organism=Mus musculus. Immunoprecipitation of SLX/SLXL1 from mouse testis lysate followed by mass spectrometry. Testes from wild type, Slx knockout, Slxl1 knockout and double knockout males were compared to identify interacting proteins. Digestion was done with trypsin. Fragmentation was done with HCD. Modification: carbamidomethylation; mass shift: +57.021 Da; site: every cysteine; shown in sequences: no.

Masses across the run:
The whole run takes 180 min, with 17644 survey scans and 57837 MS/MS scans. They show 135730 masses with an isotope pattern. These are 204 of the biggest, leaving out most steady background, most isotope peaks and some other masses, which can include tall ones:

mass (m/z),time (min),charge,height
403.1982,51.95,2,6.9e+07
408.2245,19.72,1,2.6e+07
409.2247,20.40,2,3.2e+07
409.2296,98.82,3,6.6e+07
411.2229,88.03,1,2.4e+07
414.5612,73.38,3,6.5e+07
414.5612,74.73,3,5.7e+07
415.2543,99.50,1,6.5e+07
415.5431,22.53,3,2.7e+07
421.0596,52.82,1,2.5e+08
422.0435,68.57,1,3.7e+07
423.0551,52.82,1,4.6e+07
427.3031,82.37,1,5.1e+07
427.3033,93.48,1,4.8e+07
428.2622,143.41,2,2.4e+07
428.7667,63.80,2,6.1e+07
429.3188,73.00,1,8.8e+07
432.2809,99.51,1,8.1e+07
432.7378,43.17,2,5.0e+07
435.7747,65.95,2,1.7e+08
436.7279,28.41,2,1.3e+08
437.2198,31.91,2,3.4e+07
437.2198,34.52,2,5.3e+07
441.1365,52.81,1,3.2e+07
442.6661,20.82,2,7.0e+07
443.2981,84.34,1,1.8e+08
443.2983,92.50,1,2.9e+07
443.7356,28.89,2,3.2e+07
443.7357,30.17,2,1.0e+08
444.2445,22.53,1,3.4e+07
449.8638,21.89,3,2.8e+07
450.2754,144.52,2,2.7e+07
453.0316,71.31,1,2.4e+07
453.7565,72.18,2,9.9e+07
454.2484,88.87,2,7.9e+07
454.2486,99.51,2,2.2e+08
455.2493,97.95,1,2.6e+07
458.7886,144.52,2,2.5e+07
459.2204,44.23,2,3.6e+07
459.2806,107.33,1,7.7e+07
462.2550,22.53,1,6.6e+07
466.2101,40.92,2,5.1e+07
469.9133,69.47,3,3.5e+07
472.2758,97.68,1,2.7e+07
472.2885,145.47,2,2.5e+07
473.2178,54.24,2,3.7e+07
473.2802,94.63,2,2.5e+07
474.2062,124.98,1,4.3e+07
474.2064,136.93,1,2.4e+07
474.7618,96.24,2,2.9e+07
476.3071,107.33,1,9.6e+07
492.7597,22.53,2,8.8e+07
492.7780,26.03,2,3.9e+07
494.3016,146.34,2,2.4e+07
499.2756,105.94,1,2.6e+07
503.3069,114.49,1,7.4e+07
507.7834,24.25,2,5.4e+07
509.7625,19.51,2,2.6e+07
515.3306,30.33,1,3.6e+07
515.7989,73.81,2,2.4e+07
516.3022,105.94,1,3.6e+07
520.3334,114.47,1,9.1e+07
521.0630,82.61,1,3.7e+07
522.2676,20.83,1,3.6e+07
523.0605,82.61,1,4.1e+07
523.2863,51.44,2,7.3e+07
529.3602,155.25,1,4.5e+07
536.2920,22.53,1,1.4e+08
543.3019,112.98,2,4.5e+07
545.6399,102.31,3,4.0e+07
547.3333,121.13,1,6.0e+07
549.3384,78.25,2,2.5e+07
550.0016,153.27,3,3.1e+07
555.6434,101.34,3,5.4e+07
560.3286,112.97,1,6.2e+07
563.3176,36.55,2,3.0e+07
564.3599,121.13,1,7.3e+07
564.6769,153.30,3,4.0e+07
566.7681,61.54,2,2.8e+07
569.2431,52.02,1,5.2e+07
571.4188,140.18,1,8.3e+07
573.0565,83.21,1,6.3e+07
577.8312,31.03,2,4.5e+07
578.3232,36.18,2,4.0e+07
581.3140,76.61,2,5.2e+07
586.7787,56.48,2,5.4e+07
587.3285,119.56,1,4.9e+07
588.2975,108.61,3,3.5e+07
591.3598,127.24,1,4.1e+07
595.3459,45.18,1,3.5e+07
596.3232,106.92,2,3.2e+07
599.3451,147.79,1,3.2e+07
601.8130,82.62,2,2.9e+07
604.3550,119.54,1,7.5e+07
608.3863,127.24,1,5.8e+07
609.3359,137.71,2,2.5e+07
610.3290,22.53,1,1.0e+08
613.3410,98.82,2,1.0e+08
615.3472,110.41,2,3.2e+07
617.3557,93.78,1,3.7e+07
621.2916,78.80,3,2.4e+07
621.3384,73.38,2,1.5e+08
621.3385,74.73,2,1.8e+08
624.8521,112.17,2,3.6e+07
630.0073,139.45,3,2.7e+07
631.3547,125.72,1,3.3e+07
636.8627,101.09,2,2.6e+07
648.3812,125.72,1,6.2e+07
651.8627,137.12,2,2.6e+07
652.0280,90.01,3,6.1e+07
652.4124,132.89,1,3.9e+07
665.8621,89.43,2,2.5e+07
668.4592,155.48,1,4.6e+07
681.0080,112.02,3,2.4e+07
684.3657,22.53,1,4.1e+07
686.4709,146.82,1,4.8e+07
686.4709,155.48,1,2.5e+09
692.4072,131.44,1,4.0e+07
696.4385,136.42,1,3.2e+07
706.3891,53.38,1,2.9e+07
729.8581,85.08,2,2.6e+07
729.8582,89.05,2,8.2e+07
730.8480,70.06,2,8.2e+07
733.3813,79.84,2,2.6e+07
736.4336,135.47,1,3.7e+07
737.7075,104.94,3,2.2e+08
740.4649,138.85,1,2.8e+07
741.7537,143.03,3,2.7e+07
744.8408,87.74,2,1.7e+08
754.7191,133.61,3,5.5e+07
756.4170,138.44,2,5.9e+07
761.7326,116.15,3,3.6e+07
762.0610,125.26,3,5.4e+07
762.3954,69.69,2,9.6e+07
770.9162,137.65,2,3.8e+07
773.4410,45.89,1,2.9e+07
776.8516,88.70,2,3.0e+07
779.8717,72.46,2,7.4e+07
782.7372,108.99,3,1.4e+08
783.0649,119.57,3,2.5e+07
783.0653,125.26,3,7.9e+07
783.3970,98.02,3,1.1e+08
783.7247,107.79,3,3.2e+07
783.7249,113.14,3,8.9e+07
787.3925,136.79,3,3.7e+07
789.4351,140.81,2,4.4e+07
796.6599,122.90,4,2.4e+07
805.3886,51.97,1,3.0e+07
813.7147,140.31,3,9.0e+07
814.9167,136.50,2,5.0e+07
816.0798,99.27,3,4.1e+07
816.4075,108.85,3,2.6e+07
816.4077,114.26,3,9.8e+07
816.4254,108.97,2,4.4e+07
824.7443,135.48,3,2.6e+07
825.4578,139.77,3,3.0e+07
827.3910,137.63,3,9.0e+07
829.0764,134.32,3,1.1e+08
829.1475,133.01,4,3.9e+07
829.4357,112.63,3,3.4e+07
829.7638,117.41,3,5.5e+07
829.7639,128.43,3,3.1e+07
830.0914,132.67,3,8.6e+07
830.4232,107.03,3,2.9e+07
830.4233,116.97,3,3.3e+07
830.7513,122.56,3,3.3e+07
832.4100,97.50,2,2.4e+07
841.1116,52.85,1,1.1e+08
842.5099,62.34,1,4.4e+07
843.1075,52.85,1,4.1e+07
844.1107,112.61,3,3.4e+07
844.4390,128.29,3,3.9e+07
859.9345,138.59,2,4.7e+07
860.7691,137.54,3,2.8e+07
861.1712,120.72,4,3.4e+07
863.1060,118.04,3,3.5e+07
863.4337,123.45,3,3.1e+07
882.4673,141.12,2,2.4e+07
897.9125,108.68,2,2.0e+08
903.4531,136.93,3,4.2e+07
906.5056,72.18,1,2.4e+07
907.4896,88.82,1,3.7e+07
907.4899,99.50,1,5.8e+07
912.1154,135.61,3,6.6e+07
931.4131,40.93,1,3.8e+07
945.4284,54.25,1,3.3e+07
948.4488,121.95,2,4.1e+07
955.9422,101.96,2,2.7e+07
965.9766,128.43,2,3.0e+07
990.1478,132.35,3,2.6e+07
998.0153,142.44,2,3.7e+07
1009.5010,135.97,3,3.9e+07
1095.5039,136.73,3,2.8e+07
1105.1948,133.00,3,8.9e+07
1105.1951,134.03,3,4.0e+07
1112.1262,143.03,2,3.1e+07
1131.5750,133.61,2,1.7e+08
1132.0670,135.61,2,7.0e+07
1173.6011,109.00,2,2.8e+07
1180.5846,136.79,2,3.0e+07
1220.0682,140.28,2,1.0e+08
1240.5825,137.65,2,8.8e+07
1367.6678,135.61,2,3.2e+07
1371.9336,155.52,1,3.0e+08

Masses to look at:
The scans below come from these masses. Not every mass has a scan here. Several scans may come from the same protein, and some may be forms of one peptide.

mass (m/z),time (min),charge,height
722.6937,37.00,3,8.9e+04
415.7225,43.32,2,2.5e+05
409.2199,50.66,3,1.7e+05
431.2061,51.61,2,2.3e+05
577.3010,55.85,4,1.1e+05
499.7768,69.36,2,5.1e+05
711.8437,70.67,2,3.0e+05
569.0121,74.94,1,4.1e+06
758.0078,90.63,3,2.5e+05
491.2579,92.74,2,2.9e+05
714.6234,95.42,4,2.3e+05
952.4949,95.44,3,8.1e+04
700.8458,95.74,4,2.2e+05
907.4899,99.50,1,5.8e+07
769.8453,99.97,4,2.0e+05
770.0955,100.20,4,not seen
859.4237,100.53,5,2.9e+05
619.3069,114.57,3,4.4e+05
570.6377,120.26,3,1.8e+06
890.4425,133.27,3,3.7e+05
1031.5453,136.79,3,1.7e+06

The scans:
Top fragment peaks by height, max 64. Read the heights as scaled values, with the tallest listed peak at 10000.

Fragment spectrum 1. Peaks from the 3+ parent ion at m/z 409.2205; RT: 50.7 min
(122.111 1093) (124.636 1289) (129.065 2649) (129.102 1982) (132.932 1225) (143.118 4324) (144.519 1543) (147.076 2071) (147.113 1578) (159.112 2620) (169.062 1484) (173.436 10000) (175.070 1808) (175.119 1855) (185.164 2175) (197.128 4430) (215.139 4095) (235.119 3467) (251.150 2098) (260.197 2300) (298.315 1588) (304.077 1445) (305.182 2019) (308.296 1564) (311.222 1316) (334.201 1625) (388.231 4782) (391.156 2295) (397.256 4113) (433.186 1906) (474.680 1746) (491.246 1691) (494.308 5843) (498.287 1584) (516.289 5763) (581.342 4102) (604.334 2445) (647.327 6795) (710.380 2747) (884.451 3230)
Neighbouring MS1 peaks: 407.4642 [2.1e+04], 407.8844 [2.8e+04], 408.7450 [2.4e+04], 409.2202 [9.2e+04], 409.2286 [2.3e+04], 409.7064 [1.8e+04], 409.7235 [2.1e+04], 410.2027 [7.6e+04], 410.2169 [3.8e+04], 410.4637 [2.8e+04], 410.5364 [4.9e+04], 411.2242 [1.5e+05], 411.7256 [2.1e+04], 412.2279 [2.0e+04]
Shortlist: {"ELVSSESPHLK": "99%"}
Protein: Protein phosphatase Slingshot homolog 2 (Ssh2, Q5SW75)
Peaks accounted for: 129.102 -> y1-H2O+, 147.113 -> y1+, 215.139 -> a2+, 260.197 -> y2+, 397.256 -> y3+, 494.308 -> y4+, 581.342 -> y5+, 710.380 -> y6+, 884.451 -> y8+

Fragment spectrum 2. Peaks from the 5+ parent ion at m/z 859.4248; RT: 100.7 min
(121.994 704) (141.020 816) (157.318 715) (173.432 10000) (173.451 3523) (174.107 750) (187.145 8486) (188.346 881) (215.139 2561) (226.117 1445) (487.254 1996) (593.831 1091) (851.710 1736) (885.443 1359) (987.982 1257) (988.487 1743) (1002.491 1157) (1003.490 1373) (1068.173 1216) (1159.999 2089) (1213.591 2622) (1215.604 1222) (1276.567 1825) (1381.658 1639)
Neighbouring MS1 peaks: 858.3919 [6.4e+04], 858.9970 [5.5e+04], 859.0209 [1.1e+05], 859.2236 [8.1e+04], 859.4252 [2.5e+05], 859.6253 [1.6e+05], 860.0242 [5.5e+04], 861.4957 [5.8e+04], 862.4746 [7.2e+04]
Shortlist: {"TLEPSQVSLHPQVLPLPHSSSECDRPADPNPMLSSPQDK selected as M+2": "60%"}
Protein: Protein phosphatase Slingshot homolog 2 (Ssh2, Q5SW75), if the peptide is right
Peaks accounted for: 187.145 -> a2+, 215.139 -> b2+, 226.117 -> int(PQ), 487.254 -> y4+, 988.487 -> b27+++, 1002.491 -> y9+, 1003.490 -> y9+ isotope, 1213.591 -> y11+, 1276.567 -> y23++, 1381.658 -> y13-H2O+

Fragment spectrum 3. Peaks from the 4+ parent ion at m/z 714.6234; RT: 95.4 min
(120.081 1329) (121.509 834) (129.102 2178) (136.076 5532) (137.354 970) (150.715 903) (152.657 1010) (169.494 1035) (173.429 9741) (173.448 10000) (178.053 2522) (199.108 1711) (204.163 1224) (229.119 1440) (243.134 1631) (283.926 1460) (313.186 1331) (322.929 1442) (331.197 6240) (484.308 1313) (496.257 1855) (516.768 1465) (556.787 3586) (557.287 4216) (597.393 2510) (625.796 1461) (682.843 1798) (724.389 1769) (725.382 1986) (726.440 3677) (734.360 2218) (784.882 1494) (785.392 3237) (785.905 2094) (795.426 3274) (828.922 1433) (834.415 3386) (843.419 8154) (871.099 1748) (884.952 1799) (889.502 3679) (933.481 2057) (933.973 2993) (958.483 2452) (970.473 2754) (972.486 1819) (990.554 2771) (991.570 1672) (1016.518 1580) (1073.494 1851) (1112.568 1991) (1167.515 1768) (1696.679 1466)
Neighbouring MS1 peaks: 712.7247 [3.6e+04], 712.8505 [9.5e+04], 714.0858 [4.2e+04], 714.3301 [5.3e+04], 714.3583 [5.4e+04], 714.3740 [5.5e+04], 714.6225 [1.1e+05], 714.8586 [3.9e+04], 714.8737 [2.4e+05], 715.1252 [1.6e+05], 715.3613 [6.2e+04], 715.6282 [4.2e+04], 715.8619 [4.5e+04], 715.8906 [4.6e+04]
Shortlist: {"KIEIIEYTPTVTSLGHTEPGGEATPSK": "99%"}
Protein: Protein phosphatase Slingshot homolog 2 (Ssh2, Q5SW75)
Peaks accounted for: 129.102 -> y1-H2O+, 136.076 -> imm Y, 313.186 -> y3-H2O+, 331.197 -> y3+, 484.308 -> b4+, 597.393 -> b5+, 625.796 -> y13-NH3++, 726.440 -> b6+, 734.360 -> y15++, 784.882 -> y16++, 834.415 -> y17++, 843.419 -> y9+, 884.952 -> y18++, 889.502 -> b7+, 933.481 -> y19++, 990.554 -> b8+, 1073.494 -> y11+, 1112.568 -> b21++

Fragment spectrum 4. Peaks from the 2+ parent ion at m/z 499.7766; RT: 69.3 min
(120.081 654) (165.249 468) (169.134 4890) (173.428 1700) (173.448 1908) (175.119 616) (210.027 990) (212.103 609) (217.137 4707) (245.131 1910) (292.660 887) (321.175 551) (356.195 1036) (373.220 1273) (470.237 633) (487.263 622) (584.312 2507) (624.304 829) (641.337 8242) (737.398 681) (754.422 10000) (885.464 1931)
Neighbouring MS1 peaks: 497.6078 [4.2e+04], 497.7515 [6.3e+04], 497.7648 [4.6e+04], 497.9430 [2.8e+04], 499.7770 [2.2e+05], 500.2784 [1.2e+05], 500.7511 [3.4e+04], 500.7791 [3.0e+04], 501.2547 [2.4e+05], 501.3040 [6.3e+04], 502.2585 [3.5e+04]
Shortlist: {"LMLGPNPTR": "99%"}
Protein: RIKEN cDNA 2410002F23 gene (2410002F23Rik, Q3TE80)
Peaks accounted for: 175.119 -> y1+, 212.103 -> int(PN), 217.137 -> a2+, 245.131 -> b2+, 292.660 -> y5++, 321.175 -> y6++, 356.195 -> y3-NH3+, 373.220 -> y3+, 470.237 -> y4-NH3+, 487.263 -> y4+, 584.312 -> y5+, 624.304 -> y6-NH3+, 641.337 -> y6+, 737.398 -> y7-NH3+, 754.422 -> y7+, 885.464 -> y8+

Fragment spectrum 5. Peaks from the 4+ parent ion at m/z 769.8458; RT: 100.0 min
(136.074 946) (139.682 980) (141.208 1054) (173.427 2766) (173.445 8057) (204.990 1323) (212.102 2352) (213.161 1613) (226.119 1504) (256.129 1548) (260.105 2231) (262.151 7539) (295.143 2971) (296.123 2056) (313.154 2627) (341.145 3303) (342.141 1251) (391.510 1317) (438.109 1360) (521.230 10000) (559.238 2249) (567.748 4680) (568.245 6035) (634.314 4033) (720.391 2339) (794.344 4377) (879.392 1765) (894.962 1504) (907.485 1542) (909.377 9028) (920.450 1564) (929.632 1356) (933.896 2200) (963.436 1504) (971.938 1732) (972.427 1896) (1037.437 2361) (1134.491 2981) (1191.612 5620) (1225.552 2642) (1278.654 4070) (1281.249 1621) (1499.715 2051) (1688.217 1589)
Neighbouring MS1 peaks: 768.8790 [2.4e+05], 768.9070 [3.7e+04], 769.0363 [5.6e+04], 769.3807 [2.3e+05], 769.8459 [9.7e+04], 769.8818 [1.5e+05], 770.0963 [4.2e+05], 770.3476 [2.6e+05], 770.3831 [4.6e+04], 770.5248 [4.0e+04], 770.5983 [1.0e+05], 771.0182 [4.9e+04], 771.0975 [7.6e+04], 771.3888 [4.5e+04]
Shortlist: {"NPTMPDCELLEHHSLPAPQDCLGSDSR": "90%"}
Protein: Protein phosphatase Slingshot homolog 2 (Ssh2, Q5SW75)
Peaks accounted for: 212.102 -> b2+, 226.119 -> int(PQ), 262.151 -> y2+, 295.143 -> b3-H2O+, 296.123 -> b3-NH3+, 313.154 -> b3+, 341.145 -> int(PQD), 521.230 -> y5+, 559.238 -> y10-NH3++, 567.748 -> y10++, 568.245 -> y10++ isotope, 634.314 -> y6+, 794.344 -> y7+, 879.392 -> b15-NH3++, 909.377 -> y8+, 963.436 -> b17-NH3++, 971.938 -> b17++, 1037.437 -> y9+, 1134.491 -> y10+

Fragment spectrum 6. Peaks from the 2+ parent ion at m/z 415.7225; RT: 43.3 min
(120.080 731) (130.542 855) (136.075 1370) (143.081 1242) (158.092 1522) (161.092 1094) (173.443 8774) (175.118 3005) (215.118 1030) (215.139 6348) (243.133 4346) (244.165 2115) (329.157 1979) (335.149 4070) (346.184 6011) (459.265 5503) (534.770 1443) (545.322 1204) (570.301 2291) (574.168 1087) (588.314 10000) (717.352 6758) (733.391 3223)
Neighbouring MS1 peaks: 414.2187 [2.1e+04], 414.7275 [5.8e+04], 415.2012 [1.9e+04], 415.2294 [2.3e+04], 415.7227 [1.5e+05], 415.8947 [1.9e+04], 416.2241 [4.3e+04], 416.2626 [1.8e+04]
Shortlist: {"IEELGGGR": "99%"}
Protein: Protein phosphatase Slingshot homolog 2 (Ssh2, Q5SW75)
Peaks accounted for: 158.092 -> y1-NH3+, 175.118 -> y1+, 215.118 -> y2-NH3+, 215.139 -> a2+, 243.133 -> b2+, 329.157 -> y4-NH3+, 346.184 -> y4+, 459.265 -> y5+, 570.301 -> y6-H2O+, 588.314 -> y6+, 717.352 -> y7+

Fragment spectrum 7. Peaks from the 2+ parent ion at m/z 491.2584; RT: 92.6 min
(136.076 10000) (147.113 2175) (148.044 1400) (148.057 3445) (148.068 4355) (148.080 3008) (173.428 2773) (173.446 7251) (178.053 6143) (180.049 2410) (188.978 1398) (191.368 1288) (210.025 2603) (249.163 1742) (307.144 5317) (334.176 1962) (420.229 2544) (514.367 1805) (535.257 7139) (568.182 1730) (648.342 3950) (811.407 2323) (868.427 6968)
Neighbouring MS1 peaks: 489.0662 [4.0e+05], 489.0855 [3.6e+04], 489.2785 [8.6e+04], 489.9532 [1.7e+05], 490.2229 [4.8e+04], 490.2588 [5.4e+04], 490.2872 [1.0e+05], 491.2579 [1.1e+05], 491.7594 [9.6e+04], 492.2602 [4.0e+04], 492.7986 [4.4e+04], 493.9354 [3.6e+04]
Shortlist: {"LGYLDLCK": "99%"}
Protein: Protein phosphatase Slingshot homolog 2 (Ssh2, Q5SW75)
Peaks accounted for: 136.076 -> imm Y, 147.113 -> y1+, 307.144 -> y2+, 334.176 -> b3+, 420.229 -> y3+, 535.257 -> y4+, 648.342 -> y5+, 811.407 -> y6+, 868.427 -> y7+

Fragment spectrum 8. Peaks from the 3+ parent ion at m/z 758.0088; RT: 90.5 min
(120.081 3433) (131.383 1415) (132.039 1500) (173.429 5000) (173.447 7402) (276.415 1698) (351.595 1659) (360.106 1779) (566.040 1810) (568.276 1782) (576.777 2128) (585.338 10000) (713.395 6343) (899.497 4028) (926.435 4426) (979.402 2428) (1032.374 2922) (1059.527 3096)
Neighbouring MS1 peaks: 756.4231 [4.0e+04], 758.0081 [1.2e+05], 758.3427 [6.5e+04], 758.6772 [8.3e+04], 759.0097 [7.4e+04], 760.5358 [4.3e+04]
Shortlist: {"PGHWEQDESFCSVQPELAR": "90%"}
Protein: Protein phosphatase Slingshot homolog 2 (Ssh2, Q5SW75)
Peaks accounted for: 120.081 -> imm F, 585.338 -> y5+, 713.395 -> y6+, 899.497 -> y8+, 979.402 -> b8+, 1059.527 -> y9+

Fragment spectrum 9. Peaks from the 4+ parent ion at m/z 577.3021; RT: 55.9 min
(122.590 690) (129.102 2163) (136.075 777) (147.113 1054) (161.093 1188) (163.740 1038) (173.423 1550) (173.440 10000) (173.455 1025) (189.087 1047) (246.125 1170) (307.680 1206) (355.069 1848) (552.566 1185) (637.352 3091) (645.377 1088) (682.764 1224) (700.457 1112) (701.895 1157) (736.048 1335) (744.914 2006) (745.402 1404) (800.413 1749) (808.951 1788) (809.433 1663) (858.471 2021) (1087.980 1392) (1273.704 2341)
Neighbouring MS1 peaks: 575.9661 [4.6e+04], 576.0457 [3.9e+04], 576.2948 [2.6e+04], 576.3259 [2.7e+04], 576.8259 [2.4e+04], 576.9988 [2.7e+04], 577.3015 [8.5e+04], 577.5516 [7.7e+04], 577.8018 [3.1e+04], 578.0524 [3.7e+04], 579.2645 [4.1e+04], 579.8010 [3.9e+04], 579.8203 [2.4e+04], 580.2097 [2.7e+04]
Shortlist: {"TSECIVQSKPVERPSVQYAK": "90%"}
Protein: Protein phosphatase Slingshot homolog 2 (Ssh2, Q5SW75)
Peaks accounted for: 129.102 -> y1-H2O+, 136.075 -> imm Y, 147.113 -> y1+, 161.093 -> a2+, 189.087 -> b2+, 637.352 -> y11++, 744.914 -> y13++, 800.413 -> y14-NH3++, 808.951 -> y14++, 858.471 -> y15++, 1273.704 -> y11+

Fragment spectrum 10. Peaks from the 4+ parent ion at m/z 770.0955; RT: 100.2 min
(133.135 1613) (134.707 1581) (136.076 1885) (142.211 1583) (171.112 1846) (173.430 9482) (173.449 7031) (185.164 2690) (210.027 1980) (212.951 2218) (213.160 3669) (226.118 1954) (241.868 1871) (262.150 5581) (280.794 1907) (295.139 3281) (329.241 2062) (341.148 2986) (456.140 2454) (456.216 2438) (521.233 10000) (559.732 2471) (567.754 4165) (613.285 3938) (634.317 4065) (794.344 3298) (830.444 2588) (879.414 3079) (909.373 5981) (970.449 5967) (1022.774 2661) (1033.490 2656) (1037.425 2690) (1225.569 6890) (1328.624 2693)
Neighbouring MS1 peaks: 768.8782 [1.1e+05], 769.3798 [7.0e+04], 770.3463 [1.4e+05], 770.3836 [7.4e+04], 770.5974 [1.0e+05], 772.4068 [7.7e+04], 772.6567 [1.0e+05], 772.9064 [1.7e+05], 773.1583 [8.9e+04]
Shortlist: {"NPTMPDCELLEHHSLPAPQDCLGSDSR selected as M+1": "90%"}
Protein: Protein phosphatase Slingshot homolog 2 (Ssh2, Q5SW75)
Peaks accounted for: 262.150 -> y2+, 295.139 -> b3-H2O+, 341.148 -> int(PQD), 521.233 -> y5+, 567.754 -> y10++, 634.317 -> y6+, 794.344 -> y7+, 909.373 -> y8+, 1037.425 -> y9+

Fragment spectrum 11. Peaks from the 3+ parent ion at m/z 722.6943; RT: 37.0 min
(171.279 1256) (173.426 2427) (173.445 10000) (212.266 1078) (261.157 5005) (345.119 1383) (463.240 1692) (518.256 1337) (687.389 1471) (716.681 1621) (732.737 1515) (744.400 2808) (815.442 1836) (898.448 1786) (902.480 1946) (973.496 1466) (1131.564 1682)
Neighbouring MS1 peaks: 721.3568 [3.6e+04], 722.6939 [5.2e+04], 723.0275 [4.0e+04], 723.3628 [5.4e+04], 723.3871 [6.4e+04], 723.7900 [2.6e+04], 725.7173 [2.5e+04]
Shortlist: {"LRQEQENHGTASAGPTLSNR": "90%"}
Protein: Protein phosphatase Slingshot homolog 2 (Ssh2, Q5SW75)
Peaks accounted for: 518.256 -> b8++, 687.389 -> y6+, 716.681 -> parent-H2O+++, 744.400 -> y7+, 815.442 -> y8+, 898.448 -> b7+, 902.480 -> y9+, 973.496 -> y10+, 1131.564 -> y12+

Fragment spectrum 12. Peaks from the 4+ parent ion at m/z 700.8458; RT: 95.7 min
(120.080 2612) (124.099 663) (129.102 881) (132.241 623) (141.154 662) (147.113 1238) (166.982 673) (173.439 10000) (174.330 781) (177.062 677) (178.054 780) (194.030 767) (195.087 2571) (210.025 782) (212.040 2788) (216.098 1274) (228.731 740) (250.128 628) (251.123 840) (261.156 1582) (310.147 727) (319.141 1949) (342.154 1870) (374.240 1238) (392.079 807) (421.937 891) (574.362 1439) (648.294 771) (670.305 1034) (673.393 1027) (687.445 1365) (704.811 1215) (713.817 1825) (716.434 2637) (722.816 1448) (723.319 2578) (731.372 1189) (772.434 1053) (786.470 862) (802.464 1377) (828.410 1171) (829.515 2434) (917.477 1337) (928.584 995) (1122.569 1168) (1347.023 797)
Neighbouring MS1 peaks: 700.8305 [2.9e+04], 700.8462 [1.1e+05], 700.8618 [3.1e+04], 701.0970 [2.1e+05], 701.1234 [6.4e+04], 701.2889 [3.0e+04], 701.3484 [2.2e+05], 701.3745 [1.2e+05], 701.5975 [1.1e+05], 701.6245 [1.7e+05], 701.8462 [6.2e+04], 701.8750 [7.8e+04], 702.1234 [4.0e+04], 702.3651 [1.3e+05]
Shortlist: {"GHFLSSGSGMAHTSSPLTNEDLSLINK": "90%"}
Protein: Protein phosphatase Slingshot homolog 2 (Ssh2, Q5SW75)
Peaks accounted for: 120.080 -> imm F, 129.102 -> y1-H2O+, 147.113 -> y1+, 195.087 -> b2+, 261.156 -> y2+, 342.154 -> b3+, 374.240 -> y3+, 670.305 -> int(PLTNED), 687.445 -> y6+, 713.817 -> b15-H2O++, 722.816 -> b15++, 802.464 -> y7+

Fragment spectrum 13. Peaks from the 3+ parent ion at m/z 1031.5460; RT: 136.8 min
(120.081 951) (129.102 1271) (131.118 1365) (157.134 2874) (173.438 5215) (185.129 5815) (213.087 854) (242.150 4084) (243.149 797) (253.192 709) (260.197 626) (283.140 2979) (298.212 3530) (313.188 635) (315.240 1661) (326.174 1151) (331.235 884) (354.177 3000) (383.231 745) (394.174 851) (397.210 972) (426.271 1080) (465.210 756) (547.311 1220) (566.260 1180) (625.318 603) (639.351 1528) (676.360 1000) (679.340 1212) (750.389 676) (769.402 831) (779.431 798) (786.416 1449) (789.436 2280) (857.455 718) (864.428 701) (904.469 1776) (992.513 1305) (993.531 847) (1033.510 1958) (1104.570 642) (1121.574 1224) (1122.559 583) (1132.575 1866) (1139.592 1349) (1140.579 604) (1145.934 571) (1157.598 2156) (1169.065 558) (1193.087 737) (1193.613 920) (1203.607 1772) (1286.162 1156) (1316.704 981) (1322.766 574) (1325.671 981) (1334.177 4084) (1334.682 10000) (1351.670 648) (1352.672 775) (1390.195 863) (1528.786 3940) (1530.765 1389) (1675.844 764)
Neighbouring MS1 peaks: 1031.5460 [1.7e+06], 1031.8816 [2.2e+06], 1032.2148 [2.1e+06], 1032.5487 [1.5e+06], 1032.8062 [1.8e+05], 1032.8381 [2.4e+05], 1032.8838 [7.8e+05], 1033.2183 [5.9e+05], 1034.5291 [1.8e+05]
Shortlist: {"ALLQPGQAPDIANKFPDLAVEDLETDALK": "99%"}
Protein: Protein phosphatase Slingshot homolog 2 (Ssh2, Q5SW75)
Peaks accounted for: 120.081 -> imm F, 129.102 -> y1-H2O+, 157.134 -> a2+, 185.129 -> b2+, 213.087 -> int(PD), 242.150 -> int(LQ), 260.197 -> y2+, 283.140 -> int(QPG), 298.212 -> b3+, 326.174 -> int(PDI), 331.235 -> y3+, 354.177 -> int(PGQA), 397.210 -> int(APDI), 426.271 -> b4+, 547.311 -> y5+, 566.260 -> int(PGQAPD), 625.318 -> int(PDLAVE), 639.351 -> int(PDIANK), 676.360 -> y6+, 779.431 -> b8+, 789.436 -> y7+, 904.469 -> y8+, 1033.510 -> y9+, 1132.575 -> y10+, 1157.598 -> y21++, 1203.607 -> y11+, 1316.704 -> y12+, 1325.671 -> y25-NH3++, 1334.177 -> y25++, 1334.682 -> y25++ isotope, 1528.786 -> y14+, 1675.844 -> y15+

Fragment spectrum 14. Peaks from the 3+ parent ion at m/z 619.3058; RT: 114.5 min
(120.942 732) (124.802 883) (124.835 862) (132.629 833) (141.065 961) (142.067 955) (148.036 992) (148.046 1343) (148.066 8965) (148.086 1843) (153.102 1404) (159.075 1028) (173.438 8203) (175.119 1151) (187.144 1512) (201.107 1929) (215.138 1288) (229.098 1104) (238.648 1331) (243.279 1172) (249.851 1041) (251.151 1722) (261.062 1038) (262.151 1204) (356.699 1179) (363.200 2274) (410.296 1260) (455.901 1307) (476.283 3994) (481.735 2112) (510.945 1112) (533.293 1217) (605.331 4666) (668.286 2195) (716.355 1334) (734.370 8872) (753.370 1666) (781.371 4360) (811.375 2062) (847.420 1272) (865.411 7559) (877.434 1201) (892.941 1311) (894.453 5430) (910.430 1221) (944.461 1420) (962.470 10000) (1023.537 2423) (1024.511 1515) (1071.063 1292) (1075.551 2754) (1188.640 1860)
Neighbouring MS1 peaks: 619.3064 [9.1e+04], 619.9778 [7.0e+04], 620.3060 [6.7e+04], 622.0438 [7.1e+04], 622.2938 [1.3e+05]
Shortlist: {"ADMNVHLLPMEELTSR": "99%"}
Protein: Protein phosphatase Slingshot homolog 2 (Ssh2, Q5SW75)
Peaks accounted for: 159.075 -> a2+, 175.119 -> y1+, 187.144 -> int(LT-CO), 215.138 -> int(LT), 238.648 -> y4++, 251.151 -> int(HL), 262.151 -> y2+, 363.200 -> y3+, 476.283 -> y4+, 481.735 -> y8++, 605.331 -> y5+, 668.286 -> b6+, 716.355 -> y6-H2O+, 734.370 -> y6+, 753.370 -> a7+, 781.371 -> b7+, 865.411 -> y7+, 877.434 -> b8-NH3+, 892.941 -> y15++, 894.453 -> b8+, 944.461 -> y8-H2O+, 962.470 -> y8+, 1075.551 -> y9+, 1188.640 -> y10+

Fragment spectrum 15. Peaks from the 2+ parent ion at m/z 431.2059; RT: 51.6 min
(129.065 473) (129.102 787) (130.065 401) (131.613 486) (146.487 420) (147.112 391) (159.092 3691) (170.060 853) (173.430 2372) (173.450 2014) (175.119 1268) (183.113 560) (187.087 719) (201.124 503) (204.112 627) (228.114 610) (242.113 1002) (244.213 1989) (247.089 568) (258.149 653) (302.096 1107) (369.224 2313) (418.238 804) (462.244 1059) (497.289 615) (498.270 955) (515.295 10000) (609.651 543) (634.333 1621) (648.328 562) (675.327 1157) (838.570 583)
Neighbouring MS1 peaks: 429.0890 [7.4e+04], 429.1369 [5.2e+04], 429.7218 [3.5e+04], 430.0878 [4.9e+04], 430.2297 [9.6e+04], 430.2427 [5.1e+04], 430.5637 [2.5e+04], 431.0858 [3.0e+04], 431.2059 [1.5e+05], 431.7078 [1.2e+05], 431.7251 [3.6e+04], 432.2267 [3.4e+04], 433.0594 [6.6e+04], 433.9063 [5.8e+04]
Shortlist: {"WCPGSVR": "98%"}
Protein: Protein phosphatase Slingshot homolog 2 (Ssh2, Q5SW75)
Peaks accounted for: 159.092 -> imm W, 175.119 -> y1+, 242.113 -> int(PGS), 258.149 -> y5++, 418.238 -> y4+, 497.289 -> y5-H2O+, 498.270 -> y5-NH3+, 515.295 -> y5+, 675.327 -> y6+

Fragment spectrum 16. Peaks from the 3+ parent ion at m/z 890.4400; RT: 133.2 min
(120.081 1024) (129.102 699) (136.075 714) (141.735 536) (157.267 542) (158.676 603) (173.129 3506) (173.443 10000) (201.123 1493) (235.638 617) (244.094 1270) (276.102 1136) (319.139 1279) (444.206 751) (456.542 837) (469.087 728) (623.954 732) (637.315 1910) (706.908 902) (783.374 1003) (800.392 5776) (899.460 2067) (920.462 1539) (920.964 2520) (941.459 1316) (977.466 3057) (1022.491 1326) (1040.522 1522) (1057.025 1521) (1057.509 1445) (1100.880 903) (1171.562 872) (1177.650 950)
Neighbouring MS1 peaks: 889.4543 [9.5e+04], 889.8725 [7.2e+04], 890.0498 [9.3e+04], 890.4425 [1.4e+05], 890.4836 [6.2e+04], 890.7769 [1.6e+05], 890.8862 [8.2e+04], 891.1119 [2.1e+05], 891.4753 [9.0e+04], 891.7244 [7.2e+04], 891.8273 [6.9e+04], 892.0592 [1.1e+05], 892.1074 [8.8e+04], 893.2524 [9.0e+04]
Shortlist: {"TVENLAAMPTVFMEHVVPQDANQK": "90%"}
Protein: Protein phosphatase Slingshot homolog 2 (Ssh2, Q5SW75)
Peaks accounted for: 120.081 -> imm F, 129.102 -> y1-H2O+, 173.129 -> a2+, 201.123 -> b2+, 444.206 -> b4+, 783.374 -> y7-NH3+, 800.392 -> y7+, 899.460 -> y8+, 920.462 -> y16++, 920.964 -> y16++ isotope, 977.466 -> y17-NH3++, 1057.025 -> y19++

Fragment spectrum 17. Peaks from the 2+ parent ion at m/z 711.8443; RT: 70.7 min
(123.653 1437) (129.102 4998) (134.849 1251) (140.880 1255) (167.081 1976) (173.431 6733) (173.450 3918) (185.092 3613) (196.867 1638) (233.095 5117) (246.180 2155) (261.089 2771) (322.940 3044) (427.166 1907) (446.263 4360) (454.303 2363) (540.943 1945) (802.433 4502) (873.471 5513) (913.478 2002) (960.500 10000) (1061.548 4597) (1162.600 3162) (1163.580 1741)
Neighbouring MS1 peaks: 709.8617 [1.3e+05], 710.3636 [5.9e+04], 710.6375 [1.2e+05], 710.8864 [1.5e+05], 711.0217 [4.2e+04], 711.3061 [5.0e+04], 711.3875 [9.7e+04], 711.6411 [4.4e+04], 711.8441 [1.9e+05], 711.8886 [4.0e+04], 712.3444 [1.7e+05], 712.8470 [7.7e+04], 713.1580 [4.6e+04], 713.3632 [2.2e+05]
Shortlist: {"EMTTSADQIAEVK": "99%"}
Protein: Protein phosphatase Slingshot homolog 2 (Ssh2, Q5SW75)
Peaks accounted for: 129.102 -> y1-H2O+, 233.095 -> a2+, 246.180 -> y2+, 261.089 -> b2+, 446.263 -> y4+, 802.433 -> y7+, 873.471 -> y8+, 960.500 -> y9+, 1061.548 -> y10+, 1162.600 -> y11+

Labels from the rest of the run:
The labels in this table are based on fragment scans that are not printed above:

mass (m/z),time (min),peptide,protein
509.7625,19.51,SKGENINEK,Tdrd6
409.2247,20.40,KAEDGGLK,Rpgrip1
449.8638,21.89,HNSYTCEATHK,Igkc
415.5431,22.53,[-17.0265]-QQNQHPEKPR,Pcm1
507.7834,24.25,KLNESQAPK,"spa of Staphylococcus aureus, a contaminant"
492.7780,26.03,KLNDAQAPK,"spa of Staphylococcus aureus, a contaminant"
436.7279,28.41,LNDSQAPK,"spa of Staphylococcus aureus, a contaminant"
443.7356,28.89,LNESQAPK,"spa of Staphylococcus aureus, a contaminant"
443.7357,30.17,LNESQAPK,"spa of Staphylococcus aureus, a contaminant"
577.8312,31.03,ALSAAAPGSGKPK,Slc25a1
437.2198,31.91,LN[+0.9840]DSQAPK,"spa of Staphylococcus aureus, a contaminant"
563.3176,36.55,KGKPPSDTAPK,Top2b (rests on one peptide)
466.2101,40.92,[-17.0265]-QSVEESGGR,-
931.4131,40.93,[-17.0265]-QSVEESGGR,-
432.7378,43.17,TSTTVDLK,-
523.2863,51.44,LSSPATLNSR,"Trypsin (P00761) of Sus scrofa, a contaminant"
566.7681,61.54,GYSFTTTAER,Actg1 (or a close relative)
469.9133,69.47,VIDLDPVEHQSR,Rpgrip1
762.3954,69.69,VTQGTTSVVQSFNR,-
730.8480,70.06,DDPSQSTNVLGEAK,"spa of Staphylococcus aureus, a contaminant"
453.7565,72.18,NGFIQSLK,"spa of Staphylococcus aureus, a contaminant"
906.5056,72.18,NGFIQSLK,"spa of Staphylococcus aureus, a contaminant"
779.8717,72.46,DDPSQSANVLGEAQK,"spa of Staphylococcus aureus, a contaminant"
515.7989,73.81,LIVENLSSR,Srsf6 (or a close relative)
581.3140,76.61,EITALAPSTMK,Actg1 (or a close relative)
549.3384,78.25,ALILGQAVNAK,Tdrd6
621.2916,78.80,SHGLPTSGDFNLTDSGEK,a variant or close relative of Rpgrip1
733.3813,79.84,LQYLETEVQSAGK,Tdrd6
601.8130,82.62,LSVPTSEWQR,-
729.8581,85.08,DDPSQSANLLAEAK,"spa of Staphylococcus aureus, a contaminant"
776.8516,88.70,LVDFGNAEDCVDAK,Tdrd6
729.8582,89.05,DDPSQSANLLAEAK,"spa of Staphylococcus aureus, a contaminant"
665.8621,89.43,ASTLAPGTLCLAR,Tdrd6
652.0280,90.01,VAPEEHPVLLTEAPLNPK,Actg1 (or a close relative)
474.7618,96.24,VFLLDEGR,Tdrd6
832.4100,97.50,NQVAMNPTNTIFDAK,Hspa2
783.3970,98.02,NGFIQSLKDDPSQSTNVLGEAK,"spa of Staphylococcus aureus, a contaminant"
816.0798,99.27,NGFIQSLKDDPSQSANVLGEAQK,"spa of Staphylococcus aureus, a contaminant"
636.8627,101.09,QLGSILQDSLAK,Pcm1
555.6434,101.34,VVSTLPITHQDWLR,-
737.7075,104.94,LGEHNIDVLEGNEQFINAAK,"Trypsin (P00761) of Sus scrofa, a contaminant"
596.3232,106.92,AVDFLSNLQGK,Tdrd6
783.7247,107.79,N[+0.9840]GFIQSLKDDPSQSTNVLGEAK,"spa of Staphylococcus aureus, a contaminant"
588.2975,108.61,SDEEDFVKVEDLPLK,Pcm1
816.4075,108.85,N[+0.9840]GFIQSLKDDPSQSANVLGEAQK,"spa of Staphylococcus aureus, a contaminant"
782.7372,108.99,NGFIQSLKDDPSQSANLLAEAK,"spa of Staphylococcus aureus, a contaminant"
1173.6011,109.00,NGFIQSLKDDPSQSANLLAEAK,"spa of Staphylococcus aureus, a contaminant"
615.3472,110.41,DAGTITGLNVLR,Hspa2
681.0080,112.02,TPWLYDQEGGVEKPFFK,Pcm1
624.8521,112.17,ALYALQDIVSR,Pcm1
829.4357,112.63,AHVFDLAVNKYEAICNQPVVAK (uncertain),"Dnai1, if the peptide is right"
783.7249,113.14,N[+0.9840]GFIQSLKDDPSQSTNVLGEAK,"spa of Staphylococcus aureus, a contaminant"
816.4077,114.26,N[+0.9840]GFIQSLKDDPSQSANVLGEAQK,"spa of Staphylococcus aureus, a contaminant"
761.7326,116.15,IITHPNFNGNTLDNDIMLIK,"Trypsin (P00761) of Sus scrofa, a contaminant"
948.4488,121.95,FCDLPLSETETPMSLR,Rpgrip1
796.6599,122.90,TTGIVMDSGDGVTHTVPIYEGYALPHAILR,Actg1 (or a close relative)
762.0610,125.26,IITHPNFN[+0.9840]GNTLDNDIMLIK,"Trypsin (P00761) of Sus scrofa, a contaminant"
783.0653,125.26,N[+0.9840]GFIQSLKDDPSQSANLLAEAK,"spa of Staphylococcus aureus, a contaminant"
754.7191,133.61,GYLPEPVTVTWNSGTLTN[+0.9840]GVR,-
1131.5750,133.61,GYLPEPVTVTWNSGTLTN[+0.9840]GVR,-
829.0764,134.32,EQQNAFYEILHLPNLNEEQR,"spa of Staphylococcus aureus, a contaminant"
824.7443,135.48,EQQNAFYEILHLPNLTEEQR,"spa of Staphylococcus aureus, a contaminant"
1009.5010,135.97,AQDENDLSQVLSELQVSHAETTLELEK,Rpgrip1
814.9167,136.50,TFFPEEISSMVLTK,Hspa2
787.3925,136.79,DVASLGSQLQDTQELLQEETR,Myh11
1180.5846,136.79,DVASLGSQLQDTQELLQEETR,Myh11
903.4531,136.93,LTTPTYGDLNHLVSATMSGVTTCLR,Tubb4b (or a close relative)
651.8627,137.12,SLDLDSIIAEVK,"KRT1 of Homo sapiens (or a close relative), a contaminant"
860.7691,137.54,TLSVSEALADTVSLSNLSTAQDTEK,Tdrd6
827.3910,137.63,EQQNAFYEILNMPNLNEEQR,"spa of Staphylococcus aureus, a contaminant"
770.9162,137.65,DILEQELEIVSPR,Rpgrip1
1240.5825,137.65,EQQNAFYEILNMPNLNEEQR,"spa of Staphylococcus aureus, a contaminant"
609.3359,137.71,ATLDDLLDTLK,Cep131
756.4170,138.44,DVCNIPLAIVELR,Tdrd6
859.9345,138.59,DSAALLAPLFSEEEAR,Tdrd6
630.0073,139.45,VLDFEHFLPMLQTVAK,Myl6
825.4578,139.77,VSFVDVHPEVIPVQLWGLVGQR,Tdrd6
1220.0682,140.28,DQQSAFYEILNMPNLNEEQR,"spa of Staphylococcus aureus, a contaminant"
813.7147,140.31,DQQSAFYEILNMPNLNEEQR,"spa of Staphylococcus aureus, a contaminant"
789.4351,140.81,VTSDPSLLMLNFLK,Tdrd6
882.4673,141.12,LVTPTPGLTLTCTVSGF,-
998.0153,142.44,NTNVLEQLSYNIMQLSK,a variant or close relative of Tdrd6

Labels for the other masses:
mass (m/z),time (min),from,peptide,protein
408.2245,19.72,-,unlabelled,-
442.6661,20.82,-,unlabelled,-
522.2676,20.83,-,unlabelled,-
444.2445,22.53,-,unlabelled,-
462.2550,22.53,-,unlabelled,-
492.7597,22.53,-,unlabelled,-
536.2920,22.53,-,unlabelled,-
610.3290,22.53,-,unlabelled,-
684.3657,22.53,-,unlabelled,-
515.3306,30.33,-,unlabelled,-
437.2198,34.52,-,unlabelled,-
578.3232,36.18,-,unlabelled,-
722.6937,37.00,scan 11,LRQEQENHGTASAGPTLSNR,Ssh2
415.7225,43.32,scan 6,IEELGGGR,Ssh2
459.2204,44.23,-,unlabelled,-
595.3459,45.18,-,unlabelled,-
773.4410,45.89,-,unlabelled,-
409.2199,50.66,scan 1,ELVSSESPHLK,Ssh2
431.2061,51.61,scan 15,WCPGSVR,Ssh2
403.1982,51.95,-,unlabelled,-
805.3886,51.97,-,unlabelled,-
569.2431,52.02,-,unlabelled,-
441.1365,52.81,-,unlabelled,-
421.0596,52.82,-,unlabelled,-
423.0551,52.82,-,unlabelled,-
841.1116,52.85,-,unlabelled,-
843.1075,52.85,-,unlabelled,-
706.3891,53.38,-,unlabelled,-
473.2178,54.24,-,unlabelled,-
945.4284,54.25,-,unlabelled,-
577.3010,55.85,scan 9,TSECIVQSKPVERPSVQYAK,Ssh2
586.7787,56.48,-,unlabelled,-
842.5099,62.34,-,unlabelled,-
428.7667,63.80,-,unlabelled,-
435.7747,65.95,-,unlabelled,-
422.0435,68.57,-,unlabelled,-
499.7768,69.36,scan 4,LMLGPNPTR,RIKEN cDNA 2410002F23 gene (Q3TE80)
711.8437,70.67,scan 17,EMTTSADQIAEVK,Ssh2
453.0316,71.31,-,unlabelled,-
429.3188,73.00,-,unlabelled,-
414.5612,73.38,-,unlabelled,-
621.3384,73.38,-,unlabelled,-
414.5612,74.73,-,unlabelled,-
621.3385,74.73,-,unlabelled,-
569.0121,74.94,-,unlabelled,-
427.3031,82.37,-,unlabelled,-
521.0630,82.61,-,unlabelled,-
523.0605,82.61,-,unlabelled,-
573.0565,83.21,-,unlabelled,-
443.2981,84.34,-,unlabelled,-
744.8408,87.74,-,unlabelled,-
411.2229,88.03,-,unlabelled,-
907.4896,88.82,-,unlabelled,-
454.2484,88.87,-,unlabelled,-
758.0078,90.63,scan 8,PGHWEQDESFCSVQPELAR,Ssh2
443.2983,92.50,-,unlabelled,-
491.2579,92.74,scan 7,LGYLDLCK,Ssh2
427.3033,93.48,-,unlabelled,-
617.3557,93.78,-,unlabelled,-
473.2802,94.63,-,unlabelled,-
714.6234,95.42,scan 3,KIEIIEYTPTVTSLGHTEPGGEATPSK,Ssh2
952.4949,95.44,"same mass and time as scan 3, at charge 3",KIEIIEYTPTVTSLGHTEPGGEATPSK,Ssh2
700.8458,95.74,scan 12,GHFLSSGSGMAHTSSPLTNEDLSLINK,Ssh2
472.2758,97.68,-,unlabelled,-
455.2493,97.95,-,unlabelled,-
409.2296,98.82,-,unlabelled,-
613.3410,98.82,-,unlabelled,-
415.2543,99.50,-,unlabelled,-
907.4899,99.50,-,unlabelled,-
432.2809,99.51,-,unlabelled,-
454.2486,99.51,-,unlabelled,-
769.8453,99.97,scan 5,NPTMPDCELLEHHSLPAPQDCLGSDSR,Ssh2
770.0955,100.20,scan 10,NPTMPDCELLEHHSLPAPQDCLGSDSR selected as M+1,Ssh2
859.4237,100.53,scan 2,TLEPSQVSLHPQVLPLPHSSSECDRPADPNPMLSSPQDK selected as M+2 (uncertain),"Ssh2, if the peptide is right"
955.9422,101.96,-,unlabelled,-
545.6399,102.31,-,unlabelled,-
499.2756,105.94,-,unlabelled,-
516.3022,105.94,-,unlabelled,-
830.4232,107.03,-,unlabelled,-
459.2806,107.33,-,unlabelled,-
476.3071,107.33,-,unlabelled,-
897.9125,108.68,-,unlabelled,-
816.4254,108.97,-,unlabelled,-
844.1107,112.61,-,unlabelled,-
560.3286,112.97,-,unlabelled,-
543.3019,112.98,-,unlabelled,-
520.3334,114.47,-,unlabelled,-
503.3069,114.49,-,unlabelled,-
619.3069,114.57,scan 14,ADMNVHLLPMEELTSR,Ssh2
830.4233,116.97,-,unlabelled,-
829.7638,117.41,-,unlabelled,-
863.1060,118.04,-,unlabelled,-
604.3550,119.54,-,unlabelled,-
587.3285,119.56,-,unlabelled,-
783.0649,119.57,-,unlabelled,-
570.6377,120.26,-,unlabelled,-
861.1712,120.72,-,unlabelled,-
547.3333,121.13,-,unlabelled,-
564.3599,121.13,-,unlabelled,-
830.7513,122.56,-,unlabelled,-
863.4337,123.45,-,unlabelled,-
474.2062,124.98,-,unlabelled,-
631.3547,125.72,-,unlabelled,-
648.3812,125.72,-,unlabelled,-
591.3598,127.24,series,"probably a PEG-type polymer or detergent, one of a series with steps of C2H4O",-
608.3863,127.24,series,"probably a PEG-type polymer or detergent, one of a series with steps of C2H4O",-
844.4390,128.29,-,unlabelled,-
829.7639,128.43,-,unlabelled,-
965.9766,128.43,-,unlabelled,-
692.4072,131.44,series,"probably a PEG-type polymer or detergent, one of a series with steps of C2H4O",-
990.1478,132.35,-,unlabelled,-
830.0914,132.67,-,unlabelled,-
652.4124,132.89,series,"probably a PEG-type polymer or detergent, one of a series with steps of C2H4O",-
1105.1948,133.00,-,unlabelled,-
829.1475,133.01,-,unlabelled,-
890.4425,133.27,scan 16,TVENLAAMPTVFMEHVVPQDANQK,Ssh2
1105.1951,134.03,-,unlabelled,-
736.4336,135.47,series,"probably a PEG-type polymer or detergent, one of a series with steps of C2H4O",-
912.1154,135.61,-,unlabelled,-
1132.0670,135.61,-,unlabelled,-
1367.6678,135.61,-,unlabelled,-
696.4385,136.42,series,"probably a PEG-type polymer or detergent, one of a series with steps of C2H4O",-
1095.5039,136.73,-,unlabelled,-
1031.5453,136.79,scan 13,ALLQPGQAPDIANKFPDLAVEDLETDALK,Ssh2
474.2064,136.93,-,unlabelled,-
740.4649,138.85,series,"probably a PEG-type polymer or detergent, one of a series with steps of C2H4O",-
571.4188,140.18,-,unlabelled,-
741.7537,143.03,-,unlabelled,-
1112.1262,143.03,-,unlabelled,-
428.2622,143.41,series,"probably a PEG-type polymer or detergent, one of a series with steps of C2H4O",-
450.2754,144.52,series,"probably a PEG-type polymer or detergent, one of a series with steps of C2H4O",-
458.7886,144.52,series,"probably a PEG-type polymer or detergent, one of a series with steps of C2H4O",-
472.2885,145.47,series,"probably a PEG-type polymer or detergent, one of a series with steps of C2H4O",-
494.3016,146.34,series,"probably a PEG-type polymer or detergent, one of a series with steps of C2H4O",-
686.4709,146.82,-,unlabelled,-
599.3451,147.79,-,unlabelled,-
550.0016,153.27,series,"probably a PEG-type polymer or detergent, one of a series with steps of C2H4O",-
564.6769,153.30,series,"probably a PEG-type polymer or detergent, one of a series with steps of C2H4O",-
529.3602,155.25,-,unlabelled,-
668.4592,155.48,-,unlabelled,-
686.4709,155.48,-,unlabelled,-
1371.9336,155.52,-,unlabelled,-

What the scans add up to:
- Scans 1, 3, 5, 6, 7, 8, 9, 10, 11, 12, 13, 14, 15, 16 and 17: 14 peptides of Protein phosphatase Slingshot homolog 2 (Ssh2, Q5SW75). These scans cover residues 483-519, 575-619, 676-683, 800-818, 861-867, 877-896, 951-977, 1009-1035, 1165-1191, 1263-1270, 1277-1287 and 1329-1348 of its 1423 residues. Scan 2 may belong here too.